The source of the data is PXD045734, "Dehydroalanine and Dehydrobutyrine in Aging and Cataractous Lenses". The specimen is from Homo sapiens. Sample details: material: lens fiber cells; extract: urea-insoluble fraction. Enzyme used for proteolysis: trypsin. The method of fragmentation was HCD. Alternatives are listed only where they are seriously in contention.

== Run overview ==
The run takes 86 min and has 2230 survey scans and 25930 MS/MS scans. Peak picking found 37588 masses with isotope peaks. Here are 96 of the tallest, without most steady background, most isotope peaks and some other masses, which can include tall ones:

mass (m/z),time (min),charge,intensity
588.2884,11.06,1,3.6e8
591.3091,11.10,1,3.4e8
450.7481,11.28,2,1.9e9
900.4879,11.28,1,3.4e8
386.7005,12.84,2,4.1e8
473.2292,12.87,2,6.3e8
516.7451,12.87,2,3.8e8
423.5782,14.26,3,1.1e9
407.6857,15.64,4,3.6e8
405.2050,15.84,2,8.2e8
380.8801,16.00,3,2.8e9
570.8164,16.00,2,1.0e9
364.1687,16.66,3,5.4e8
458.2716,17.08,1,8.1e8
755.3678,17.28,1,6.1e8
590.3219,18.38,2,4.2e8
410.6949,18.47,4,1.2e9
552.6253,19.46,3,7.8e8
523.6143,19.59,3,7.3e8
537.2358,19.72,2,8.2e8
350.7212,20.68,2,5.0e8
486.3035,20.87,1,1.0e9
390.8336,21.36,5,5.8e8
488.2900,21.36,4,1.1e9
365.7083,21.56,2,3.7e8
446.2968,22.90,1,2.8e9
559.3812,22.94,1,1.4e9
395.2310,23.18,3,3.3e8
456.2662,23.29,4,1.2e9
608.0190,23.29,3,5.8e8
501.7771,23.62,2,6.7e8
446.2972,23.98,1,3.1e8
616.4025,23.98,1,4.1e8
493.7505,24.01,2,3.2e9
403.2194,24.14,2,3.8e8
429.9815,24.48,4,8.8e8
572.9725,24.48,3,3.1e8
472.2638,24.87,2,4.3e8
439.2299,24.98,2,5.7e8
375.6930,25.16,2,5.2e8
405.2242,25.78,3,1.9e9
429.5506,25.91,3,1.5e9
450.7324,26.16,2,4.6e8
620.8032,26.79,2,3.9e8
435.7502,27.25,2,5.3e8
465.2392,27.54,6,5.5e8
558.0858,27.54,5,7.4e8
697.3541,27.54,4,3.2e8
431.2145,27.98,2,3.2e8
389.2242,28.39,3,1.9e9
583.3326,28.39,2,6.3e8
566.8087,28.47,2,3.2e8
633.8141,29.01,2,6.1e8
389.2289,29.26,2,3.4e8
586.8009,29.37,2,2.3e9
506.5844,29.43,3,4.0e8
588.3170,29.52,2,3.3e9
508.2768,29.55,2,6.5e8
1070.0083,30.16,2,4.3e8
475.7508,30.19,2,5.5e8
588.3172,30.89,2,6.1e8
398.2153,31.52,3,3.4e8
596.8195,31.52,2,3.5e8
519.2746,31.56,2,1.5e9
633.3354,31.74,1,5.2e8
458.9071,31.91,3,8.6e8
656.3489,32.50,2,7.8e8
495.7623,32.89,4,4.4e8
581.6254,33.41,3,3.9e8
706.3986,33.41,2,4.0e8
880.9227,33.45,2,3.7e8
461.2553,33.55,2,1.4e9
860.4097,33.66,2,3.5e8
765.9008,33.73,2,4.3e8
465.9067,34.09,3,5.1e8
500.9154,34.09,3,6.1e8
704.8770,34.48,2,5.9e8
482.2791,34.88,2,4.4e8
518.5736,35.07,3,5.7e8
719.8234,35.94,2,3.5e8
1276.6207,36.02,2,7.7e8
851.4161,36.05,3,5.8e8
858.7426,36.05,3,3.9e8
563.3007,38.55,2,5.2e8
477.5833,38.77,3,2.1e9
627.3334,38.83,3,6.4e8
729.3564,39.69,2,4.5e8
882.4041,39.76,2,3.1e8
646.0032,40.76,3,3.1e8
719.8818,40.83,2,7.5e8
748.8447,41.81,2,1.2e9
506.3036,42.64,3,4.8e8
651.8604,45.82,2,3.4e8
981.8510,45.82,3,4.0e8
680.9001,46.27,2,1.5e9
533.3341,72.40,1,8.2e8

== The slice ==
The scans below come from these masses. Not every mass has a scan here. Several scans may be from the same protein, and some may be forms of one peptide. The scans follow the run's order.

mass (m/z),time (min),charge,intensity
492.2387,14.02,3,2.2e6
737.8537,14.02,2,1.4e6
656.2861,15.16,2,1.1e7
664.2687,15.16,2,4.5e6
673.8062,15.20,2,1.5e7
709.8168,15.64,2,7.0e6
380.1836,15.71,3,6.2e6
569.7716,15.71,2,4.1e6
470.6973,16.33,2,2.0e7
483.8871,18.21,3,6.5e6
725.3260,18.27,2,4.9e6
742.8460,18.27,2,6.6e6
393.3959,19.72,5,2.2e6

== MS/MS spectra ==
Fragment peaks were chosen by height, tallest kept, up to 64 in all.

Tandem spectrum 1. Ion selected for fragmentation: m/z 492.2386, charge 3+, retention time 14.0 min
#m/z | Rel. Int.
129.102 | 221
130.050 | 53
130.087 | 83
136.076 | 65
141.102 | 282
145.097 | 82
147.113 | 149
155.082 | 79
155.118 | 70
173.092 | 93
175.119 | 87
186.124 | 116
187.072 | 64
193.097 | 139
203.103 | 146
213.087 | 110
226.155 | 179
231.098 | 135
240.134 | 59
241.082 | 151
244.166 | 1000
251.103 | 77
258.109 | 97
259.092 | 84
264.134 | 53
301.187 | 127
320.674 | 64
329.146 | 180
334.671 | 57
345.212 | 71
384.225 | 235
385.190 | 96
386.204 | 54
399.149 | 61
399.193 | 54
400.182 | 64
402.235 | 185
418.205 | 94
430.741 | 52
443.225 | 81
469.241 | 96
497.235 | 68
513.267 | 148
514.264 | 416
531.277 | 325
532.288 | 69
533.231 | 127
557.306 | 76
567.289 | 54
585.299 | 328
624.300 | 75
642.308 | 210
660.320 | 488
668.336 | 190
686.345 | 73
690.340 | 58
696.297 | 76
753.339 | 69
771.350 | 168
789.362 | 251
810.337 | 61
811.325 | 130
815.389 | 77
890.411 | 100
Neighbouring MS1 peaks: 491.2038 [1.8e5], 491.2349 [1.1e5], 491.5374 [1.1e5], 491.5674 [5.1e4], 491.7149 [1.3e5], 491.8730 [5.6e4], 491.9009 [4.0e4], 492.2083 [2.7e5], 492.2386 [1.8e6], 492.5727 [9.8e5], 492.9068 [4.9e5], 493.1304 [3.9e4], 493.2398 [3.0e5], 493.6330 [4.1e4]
Ion assignments: y1 (147.113); y2 (244.166); y3 (345.212); y4 (402.235); y5 (531.277); y6 (660.320); y7 (789.362); y8 (890.411); b1 (186.124); b3 (386.204); b4 (443.225); b5 (514.264); b6 (585.299); b7 (686.345); b8 (815.389); y1-18 (129.102); y1-17 (130.087); y2-18 (226.155); y4-18 (384.225); y5-18 (513.267); y6-18 (642.308); y7-18 (771.350); b2-17 (240.134); b5-17 (497.235); b6-18 (567.289); b7-18 (668.336); b7-18^2 (334.671); b8-18^2 (399.193); a6 (557.306); int. AT-28 (145.097); int. AT-18 (155.082); int. AT (173.092); int. EG (187.072); int. TE-28 (203.103); int. TE-18 (213.087); int. TE (231.098); int. EE-18 (241.082); int. AEG (258.109); int. EE (259.092); int. AEGA (329.146)
Ranked matches: {"[Carbamidomethyl]-KAEGAATEEEGTPK": "high, 90%"}

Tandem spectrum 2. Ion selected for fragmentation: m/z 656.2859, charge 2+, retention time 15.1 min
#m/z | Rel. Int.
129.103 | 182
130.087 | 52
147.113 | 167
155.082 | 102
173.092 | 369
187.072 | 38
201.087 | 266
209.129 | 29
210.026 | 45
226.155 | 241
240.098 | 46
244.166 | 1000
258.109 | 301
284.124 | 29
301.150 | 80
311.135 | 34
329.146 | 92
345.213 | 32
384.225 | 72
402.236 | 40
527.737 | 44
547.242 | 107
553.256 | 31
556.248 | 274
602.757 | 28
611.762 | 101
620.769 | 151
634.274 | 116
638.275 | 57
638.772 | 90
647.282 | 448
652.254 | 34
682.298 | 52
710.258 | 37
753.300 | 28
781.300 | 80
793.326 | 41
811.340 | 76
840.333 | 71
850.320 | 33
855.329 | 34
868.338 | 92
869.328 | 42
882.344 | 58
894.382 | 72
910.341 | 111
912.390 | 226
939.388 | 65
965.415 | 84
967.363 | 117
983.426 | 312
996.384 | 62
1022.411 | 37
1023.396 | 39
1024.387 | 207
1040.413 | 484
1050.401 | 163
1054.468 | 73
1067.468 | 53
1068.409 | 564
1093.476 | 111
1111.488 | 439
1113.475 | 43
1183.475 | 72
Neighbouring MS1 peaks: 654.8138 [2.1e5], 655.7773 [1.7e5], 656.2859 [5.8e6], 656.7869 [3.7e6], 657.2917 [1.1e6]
Compared with scan 1, the neutral mass is about 163.14 Da lighter. Recurring here: that scan's y1, y2, y3 and y4.
Ion assignments: y1 (147.113); y2 (244.166); y3 (345.213); y4 (402.236); y6 (682.298); y7 (811.340); y8 (912.390); y9 (983.426); y10 (1054.468); y10^2 (527.737); y11 (1111.488); y11^2 (556.248); y12^2 (620.769); b2 (201.087); b3 (258.109); b4 (329.146); b8 (781.300); b9 (910.341); b10 (967.363); b11 (1068.409); y1-18 (129.103); y1-17 (130.087); y2-18 (226.155); y4-18 (384.225); y8-18 (894.382); y9-18 (965.415); y11-18 (1093.476); y11-18^2 (547.242); y12-18^2 (611.762); b3-18 (240.098); b4-18 (311.135); b11-18 (1050.401); a2 (173.092); a4 (301.150); a8 (753.300); a9 (882.344); a11 (1040.413); prec-18^2 (647.282); int. EG (187.072)
Ranked matches: {"AEGAATEEEGTPK, carrying a sodium ion in place of a proton (+21.982 Da) at an undetermined site": "high, 90%"}

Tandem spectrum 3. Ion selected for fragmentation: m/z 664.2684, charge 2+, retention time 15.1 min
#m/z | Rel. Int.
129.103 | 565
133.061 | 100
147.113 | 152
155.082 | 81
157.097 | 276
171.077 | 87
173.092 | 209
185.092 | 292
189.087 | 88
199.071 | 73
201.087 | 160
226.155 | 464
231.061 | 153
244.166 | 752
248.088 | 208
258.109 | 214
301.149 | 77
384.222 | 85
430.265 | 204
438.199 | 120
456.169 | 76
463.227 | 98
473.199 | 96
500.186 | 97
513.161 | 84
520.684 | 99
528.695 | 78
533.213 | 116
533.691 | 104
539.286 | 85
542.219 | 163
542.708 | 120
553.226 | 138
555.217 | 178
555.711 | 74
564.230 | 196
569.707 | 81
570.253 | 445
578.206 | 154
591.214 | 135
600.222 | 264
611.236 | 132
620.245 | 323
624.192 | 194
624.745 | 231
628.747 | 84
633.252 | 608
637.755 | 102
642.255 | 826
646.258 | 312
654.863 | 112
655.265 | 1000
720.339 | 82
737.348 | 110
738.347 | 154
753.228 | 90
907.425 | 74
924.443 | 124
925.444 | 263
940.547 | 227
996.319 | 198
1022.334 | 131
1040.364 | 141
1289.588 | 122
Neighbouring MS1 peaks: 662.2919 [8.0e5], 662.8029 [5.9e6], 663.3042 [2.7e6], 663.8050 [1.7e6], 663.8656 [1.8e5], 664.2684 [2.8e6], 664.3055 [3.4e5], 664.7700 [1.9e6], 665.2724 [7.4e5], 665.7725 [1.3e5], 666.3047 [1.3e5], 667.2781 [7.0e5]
Ion assignments: y1 (147.113); y2 (244.166); y11^2 (564.230); y12^2 (628.747); b2 (201.087); b3 (258.109); y1-18 (129.103); y2-18 (226.155); y4-18 (384.222); y8-17^2 (456.169); y12-17^2 (620.245); a2 (173.092); prec-18^2 (655.265); int. GAAT (301.149)
Ranked matches: {"AEGAATEEEGTPK with a calcium ion in place of two protons (+37.947 Da) (unlocalised)": "low, 40%"}

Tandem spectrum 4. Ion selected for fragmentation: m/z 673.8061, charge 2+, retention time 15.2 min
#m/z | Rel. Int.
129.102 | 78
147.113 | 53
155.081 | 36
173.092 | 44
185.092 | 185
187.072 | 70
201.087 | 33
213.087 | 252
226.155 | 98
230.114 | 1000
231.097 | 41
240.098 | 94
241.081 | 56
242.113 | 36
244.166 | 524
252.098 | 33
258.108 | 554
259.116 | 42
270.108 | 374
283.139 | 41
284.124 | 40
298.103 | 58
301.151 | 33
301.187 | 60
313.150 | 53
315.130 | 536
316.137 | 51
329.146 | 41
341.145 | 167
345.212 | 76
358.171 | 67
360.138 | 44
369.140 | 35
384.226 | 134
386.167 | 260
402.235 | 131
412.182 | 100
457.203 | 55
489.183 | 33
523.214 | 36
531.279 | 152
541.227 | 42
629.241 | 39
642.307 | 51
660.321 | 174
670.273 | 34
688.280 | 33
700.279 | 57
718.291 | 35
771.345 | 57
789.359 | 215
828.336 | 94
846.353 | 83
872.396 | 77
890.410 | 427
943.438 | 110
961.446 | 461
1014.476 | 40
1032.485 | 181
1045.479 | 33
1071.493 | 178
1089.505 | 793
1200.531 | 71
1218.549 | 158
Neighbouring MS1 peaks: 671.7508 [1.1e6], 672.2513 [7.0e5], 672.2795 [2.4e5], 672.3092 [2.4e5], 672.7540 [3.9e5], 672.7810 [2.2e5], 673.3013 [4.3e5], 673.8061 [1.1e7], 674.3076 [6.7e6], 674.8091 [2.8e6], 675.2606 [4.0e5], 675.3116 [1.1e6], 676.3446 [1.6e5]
Compared with scan 2, the neutral mass is about 35.04 Da heavier. Recurring here: scan 2's y1, y2, y3 and y4. Shifted by that mass: scan 2's y10 to 1089.505 (y11 here).
Ion assignments: y1 (147.113); y2 (244.166); y3 (345.212); y4 (402.235); y5 (531.279); y6 (660.321); y7 (789.359); y8 (890.410); y9 (961.446); y10 (1032.485); y11 (1089.505); y12 (1218.549); b2 (258.108); b3 (315.130); b4 (386.167); b5 (457.203); y1-18 (129.102); y2-18 (226.155); y4-18 (384.226); y6-18 (642.307); y7-18 (771.345); y8-18 (872.396); y9-18 (943.438); y10-18 (1014.476); y11-18 (1071.493); y12-18 (1200.531); b2-18 (240.098); a2 (230.114); a4 (358.171); int. AT-18 (155.081); int. AT (173.092); int. EG (187.072); int. TE-18 (213.087); int. TE (231.097); int. GAAT (301.151); int. EGAA (329.146); int. TEE (360.138); int. TEEE (489.183)
Ranked matches: {"[Carbamidomethyl]-AEGAATEEEGTPK": "low, 60%"}

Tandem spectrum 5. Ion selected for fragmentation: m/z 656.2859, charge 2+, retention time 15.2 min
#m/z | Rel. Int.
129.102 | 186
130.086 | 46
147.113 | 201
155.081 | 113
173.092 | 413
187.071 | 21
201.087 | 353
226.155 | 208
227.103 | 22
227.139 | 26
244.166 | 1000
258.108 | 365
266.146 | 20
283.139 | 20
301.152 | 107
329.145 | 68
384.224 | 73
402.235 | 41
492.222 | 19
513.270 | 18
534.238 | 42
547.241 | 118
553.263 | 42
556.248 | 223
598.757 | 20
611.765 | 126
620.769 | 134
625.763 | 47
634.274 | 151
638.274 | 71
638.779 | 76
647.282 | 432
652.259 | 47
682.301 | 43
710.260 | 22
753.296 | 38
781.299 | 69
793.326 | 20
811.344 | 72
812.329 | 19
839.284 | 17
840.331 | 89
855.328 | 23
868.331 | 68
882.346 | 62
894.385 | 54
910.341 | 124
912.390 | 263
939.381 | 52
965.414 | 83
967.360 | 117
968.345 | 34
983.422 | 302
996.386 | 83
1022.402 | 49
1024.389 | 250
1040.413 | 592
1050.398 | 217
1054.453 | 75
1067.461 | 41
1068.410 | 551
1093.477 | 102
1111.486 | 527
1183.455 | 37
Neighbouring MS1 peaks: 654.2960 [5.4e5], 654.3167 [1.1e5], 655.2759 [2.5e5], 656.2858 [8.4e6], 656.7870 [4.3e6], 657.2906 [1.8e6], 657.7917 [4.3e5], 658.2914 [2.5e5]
The same precursor as scan 2 and at about the same time. A modification may sit on another residue here, which would move the fragments between the two sites. The peaks in common include scan 2's y4, y6, y7, y8, y9, y11, y11^2 and y12^2.
Ion assignments: y1 (147.113); y2 (244.166); y4 (402.235); y5 (553.263); y6 (682.301); y7 (811.344); y8 (912.390); y9 (983.422); y9^2 (492.222); y11 (1111.486); y11^2 (556.248); y12^2 (620.769); b2 (201.087); b3 (258.108); b4 (329.145); b9 (910.341); b10 (967.360); b11 (1068.410); y1-18 (129.102); y1-17 (130.086); y2-18 (226.155); y2-17 (227.139); y4-18 (384.224); y8-18 (894.385); y9-18 (965.414); y11-18 (1093.477); y11-18^2 (547.241); y12-18^2 (611.765); b11-18 (1050.398); a2 (173.092); a4 (301.152); a9 (882.346); a11 (1040.413); prec-18^2 (647.282); int. EG (187.071)
Ranked matches: {"AEGAATEEEGTPK with a sodium ion in place of a proton (+21.982 Da); the site is not settled": "high, 90%"}

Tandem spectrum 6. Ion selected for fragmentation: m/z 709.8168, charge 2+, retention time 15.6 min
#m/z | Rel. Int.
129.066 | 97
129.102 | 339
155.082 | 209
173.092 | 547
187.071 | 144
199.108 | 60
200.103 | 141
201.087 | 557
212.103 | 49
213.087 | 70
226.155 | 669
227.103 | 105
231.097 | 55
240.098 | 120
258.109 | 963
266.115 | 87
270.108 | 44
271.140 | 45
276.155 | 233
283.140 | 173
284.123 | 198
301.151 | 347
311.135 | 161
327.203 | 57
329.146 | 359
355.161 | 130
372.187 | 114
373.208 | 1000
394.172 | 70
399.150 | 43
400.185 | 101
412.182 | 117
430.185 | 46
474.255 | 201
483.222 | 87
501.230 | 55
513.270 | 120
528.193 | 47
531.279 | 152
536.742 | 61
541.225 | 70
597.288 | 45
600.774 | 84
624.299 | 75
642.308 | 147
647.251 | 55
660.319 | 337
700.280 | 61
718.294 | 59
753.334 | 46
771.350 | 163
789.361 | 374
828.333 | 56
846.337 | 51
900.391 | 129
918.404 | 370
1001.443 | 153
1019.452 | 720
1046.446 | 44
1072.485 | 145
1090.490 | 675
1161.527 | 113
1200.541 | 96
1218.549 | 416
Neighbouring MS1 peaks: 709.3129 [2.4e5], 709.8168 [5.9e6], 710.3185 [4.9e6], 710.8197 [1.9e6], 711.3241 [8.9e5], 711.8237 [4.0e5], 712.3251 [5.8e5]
Relative to scan 2, the neutral mass is about 107.06 Da heavier. Shared peaks include that scan's b2, b3 and b4. Moved by the same mass: that scan's y6 to 789.361 (y7 here), y7 to 918.404 (y8 here), y8 to 1019.452 (y9 here), y9 to 1090.490 (y10 here), y10 to 1161.527 (y11 here).
Ion assignments: y2 (276.155); y3 (373.208); y4 (474.255); y5 (531.279); y6 (660.319); y7 (789.361); y8 (918.404); y9 (1019.452); y10 (1090.490); y11 (1161.527); y12 (1218.549); b2 (201.087); b3 (258.109); b4 (329.146); b5 (400.185); b6 (501.230); y5-18 (513.270); y6-18 (642.308); y7-18 (771.350); y8-18 (900.391); y9-18 (1001.443); y10-18 (1072.485); y10-18^2 (536.742); y12-18 (1200.541); y12-18^2 (600.774); b3-18 (240.098); b4-18 (311.135); b6-18 (483.222); a2 (173.092); a4 (301.151); a5 (372.187); int. GA (129.066); int. EG (187.071); int. TP (199.108); int. GAA (200.103); int. TE-18 (213.087); int. PK (226.155); int. TE (231.097); int. TPK (327.203)
Ranked matches: {"AEGAATEEEGTPKE": "very high, 99%"}

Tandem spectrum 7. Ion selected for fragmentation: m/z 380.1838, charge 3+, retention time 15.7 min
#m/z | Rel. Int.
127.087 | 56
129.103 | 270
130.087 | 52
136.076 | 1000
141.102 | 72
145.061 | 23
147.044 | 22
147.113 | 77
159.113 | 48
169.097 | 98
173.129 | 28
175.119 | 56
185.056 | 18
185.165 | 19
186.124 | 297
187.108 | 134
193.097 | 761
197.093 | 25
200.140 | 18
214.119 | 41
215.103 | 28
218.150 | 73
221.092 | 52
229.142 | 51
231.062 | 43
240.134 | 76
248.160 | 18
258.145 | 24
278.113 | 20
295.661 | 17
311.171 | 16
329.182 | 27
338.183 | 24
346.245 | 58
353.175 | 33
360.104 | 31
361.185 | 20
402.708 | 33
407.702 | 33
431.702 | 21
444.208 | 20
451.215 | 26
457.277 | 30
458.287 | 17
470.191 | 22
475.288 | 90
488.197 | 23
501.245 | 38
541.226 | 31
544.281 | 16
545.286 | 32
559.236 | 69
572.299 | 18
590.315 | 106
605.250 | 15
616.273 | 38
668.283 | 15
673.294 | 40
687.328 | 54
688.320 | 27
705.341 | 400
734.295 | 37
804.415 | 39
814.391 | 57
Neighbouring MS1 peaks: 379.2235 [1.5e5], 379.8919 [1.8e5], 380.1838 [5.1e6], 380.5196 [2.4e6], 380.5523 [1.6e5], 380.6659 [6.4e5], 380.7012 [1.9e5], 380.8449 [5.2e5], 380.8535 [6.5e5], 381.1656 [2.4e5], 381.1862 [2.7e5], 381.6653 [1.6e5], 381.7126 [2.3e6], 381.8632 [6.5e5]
Ion assignments: y1 (147.113); y2 (218.150); y3 (346.245); y4 (475.288); y5 (590.315); y5^2 (295.661); y6 (705.341); y6^2 (353.175); y7 (804.415); y7^2 (402.708); b2 (221.092); y1-18 (129.103); y1-17 (130.087); y2-18 (200.140); y4-18 (457.277); y4-18^2 (229.142); y5-18 (572.299); y6-18 (687.328); y6-17 (688.320); y8-17^2 (451.215); a2 (193.097); int. NV-28 (186.124); int. VN[Deamidated]-28 (187.108); int. NV (214.119); int. VN[Deamidated] (215.103); int. N[Deamidated]D (231.062); int. EK-18 (240.134); int. EK (258.145); int. YN (278.113); int. EKA-18 (311.171); int. EKA (329.182); int. N[Deamidated]DE (360.104); int. DEKA (444.208); int. N[Deamidated]DEK (488.197); Y immonium (136.076)
Ranked matches: {"GYNVN[Deamidated]DEKAK": "very high, 99%"}

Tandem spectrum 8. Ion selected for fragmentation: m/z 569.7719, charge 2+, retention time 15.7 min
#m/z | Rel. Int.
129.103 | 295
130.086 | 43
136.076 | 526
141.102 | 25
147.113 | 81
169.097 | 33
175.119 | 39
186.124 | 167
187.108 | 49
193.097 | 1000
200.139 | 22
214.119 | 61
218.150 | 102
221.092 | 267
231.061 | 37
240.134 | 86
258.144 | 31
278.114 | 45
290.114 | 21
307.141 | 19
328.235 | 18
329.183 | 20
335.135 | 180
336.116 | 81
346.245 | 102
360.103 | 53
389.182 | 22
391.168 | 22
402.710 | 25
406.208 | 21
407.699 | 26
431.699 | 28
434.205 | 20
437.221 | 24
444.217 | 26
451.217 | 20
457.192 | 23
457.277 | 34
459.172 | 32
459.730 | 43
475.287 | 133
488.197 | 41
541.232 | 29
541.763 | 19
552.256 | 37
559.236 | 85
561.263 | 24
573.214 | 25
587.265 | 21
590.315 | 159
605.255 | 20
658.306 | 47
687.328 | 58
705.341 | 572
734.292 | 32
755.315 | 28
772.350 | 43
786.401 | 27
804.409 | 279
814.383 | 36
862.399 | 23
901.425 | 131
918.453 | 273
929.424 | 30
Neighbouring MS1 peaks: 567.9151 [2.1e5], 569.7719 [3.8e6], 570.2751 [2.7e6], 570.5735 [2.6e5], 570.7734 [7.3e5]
Same neutral mass as scan 7, at another charge and at about the same time. Shared peaks include that scan's y1, y2, y3, y4, y5, y6, y7 and y7^2.
Ion assignments: y1 (147.113); y2 (218.150); y3 (346.245); y4 (475.287); y5 (590.315); y6 (705.341); y7 (804.409); y7^2 (402.710); y8 (918.453); y8^2 (459.730); b2 (221.092); b3 (335.135); b4 (434.205); y1-18 (129.103); y1-17 (130.086); y2-18 (200.139); y3-18 (328.235); y4-18 (457.277); y6-18 (687.328); y7-18 (786.401); y8-17 (901.425); y8-17^2 (451.217); a2 (193.097); a3 (307.141); a4 (406.208); prec-17^2 (561.263); int. NV-28 (186.124); int. NV (214.119); int. N[Deamidated]D (231.061); int. EK-18 (240.134); int. EK (258.144); int. YN (278.114); int. EKA (329.183); int. N[Deamidated]DE (360.103); int. VN[Deamidated]DE (459.172); int. N[Deamidated]DEK (488.197); Y immonium (136.076)
Ranked matches: {"GYNVN[Deamidated]DEKAK": "very high, 99%"}

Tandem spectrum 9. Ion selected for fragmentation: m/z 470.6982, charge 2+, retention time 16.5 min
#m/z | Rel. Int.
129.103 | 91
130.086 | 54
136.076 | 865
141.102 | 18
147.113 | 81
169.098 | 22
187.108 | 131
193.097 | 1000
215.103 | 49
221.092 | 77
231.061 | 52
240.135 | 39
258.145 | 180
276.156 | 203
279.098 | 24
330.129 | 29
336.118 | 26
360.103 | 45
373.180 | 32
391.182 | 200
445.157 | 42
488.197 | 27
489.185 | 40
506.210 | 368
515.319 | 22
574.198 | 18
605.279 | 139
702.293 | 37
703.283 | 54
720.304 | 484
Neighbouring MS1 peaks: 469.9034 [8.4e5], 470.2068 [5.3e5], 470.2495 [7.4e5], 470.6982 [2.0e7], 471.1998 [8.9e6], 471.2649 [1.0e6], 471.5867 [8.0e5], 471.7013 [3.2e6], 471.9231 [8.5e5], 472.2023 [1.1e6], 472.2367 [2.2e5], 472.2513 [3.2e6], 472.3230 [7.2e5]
Against scan 8, this peptide measures about 198.15 Da lighter. Recurring here: scan 8's b2 and y1. Moved by the same mass: that scan's y8 to 720.304 (y6 here).
Ion assignments: y1 (147.113); y2 (276.156); y3 (391.182); y4 (506.210); y5 (605.279); y6 (720.304); b2 (221.092); b3 (336.118); y1-18 (129.103); y1-17 (130.086); y2-18 (258.145); y4-18 (488.197); y4-17 (489.185); y6-18 (702.293); y6-17 (703.283); a2 (193.097); int. N[Deamidated]V-28 (187.108); int. N[Deamidated]V (215.103); int. N[Deamidated]D (231.061); int. YN[Deamidated] (279.098); int. N[Deamidated]VN[Deamidated] (330.129); int. N[Deamidated]DE (360.103); int. N[Deamidated]VN[Deamidated]D (445.157); Y immonium (136.076)
Ranked matches: {"GYN[Deamidated]VN[Deamidated]DEK": "very high, 99%"}

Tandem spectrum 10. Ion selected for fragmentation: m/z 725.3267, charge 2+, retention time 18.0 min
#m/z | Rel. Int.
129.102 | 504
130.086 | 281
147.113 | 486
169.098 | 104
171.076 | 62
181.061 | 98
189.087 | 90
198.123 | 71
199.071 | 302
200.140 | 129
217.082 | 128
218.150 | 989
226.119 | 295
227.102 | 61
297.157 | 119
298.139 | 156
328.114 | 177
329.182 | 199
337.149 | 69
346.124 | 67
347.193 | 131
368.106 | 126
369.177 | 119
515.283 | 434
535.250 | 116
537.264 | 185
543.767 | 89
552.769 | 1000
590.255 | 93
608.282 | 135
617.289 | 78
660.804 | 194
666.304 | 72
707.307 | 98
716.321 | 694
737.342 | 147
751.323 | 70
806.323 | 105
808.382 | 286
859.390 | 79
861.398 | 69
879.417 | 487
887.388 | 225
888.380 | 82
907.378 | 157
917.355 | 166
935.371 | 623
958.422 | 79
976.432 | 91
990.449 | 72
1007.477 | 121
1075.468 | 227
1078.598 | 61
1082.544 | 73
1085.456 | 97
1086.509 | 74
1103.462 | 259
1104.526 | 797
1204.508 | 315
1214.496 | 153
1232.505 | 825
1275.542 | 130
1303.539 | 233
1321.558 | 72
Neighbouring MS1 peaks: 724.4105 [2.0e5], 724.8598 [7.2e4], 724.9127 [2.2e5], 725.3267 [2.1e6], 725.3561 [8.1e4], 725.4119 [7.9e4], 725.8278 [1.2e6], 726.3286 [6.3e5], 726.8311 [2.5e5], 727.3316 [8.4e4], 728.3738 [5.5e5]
Ion assignments: none made
Ranked matches: unknown

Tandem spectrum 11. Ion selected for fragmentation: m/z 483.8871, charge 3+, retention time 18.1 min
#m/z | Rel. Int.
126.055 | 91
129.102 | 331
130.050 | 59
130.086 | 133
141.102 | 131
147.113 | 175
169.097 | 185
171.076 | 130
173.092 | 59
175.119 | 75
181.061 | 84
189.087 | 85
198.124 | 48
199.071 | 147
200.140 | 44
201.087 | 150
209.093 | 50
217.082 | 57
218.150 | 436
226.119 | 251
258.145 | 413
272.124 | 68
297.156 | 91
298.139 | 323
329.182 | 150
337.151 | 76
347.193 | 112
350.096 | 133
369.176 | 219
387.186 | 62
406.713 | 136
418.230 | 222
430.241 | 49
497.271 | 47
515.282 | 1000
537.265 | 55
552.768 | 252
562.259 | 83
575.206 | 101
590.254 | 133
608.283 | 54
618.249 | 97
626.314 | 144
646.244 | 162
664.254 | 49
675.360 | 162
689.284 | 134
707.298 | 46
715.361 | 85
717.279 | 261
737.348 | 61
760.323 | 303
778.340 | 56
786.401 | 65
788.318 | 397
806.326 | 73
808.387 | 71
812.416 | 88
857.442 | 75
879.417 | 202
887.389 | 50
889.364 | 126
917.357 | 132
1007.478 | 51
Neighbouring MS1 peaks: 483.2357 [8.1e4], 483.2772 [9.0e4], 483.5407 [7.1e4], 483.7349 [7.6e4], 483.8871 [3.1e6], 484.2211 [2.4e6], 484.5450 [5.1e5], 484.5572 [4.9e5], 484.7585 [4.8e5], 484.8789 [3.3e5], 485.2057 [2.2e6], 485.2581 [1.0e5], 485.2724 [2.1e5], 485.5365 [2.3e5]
Ion assignments: y1 (147.113); y2 (218.150); y3 (347.193); y4 (418.230); y5 (515.282); y5^2 (258.145); y7 (737.348); y7^2 (369.176); y8 (808.387); y9 (879.417); y10 (1007.478); y11^2 (552.768); b2 (217.082); y1-18 (129.102); y1-17 (130.086); y2-18 (200.140); y3-18 (329.182); y5-18 (497.271); y12-18^2 (608.283); b2-18 (199.071); b9-18 (917.357); a2 (189.087); int. PA-28 (141.102); int. PA (169.097); int. AE-28 (173.092); int. PQ-28 (198.124); int. AE (201.087); int. PQ (226.119); int. AEA (272.124); int. PQA (297.156); int. PAE (298.139); int. PQAAAE[Cation:Na] (590.254)
Ranked matches: {"ESEPQAAAEPAEAK and a sodium ion in place of a proton (+21.982 Da), position not fixed by the fragments": "high, 90%"}

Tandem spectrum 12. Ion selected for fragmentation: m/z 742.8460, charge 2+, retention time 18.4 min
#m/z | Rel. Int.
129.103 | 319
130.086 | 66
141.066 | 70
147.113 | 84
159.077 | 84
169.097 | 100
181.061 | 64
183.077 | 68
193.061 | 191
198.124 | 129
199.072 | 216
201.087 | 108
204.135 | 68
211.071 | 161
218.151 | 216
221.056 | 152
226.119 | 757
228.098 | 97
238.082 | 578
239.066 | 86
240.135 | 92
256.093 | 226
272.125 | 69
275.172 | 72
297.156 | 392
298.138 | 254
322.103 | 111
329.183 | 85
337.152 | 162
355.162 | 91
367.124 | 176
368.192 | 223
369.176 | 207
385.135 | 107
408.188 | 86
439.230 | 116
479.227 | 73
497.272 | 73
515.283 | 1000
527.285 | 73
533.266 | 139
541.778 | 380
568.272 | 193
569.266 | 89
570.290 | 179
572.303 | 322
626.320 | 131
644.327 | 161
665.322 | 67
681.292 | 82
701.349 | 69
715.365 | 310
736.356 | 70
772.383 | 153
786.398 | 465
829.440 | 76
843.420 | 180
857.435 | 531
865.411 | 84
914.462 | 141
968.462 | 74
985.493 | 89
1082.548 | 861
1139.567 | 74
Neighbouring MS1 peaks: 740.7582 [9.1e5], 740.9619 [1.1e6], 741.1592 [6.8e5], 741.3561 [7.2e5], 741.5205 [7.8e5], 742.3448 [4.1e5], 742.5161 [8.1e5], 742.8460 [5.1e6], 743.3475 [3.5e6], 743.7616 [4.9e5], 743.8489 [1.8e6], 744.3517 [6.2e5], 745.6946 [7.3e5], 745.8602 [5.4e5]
Ion assignments: y1 (147.113); y2 (218.151); y5 (515.283); y6 (644.327); y7 (715.365); y8 (786.398); y9 (857.435); y10 (985.493); y11 (1082.548); y11^2 (541.778); y1-18 (129.103); y1-17 (130.086); y3-18 (329.183); y5-18 (497.272); y6-18 (626.320); y10-17 (968.462); y11-17^2 (533.266); b2-18 (256.093); b3-18 (385.135); b6-18 (681.292); a1 (159.077); int. PA (169.097); int. AE-18 (183.077); int. PQ-28 (198.124); int. AE (201.087); int. PQ (226.119); int. AAE (272.125); int. PQA (297.156); int. AEP (298.138); int. EPQ-18 (337.152); int. EPQ (355.162); int. PQAA (368.192); int. AAEP (369.176); int. PQAAA (439.230); int. PQAAAE (568.272)
Ranked matches: {"[Carbamidomethyl]-ESEPQAAAEPAEAK": "low, 40%", "ESE[Carbamidomethyl]PQAAAEPAEAK": "very low, 15%", "E[Carbamidomethyl]SEPQAAAEPAEAK": "very low, 10%"}

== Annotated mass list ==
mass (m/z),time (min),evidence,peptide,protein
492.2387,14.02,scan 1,[Carbamidomethyl]-KAEGAATEEEGTPK,BASP1
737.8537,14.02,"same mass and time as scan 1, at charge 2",[Carbamidomethyl]-KAEGAATEEEGTPK,BASP1
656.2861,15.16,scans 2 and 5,"AEGAATEEEGTPK and a sodium ion in place of a proton (+21.982 Da), position not fixed by the fragments",BASP1
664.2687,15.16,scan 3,AEGAATEEEGTPK with a calcium ion in place of two protons (+37.947 Da); the site is not settled (only a guess),"BASP1, if the peptide is right"
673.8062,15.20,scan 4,[Carbamidomethyl]-AEGAATEEEGTPK (uncertain),"BASP1, if the peptide is right"
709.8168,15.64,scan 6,AEGAATEEEGTPKE,BASP1
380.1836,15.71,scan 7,GYNVN[Deamidated]DEKAK,BASP1
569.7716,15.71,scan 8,GYNVN[Deamidated]DEKAK,BASP1
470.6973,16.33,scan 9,GYN[Deamidated]VN[Deamidated]DEK,BASP1
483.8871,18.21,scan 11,ESEPQAAAEPAEAK with a sodium ion in place of a proton (+21.982 Da); the site is not settled,BASP1
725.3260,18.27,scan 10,unassigned,-
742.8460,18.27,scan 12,[Carbamidomethyl]-ESEPQAAAEPAEAK (only a guess),"BASP1, if the peptide is right"
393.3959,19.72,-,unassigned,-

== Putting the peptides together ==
- Scans 1, 2, 5, 6, 7, 8, 9 and 11: 6 peptides of Brain acid soluble protein 1 (BASP1, P80723). These scans cover residues 11-20 and 25-52 of its 227 residues. Scans 3, 4 and 12 may belong here too.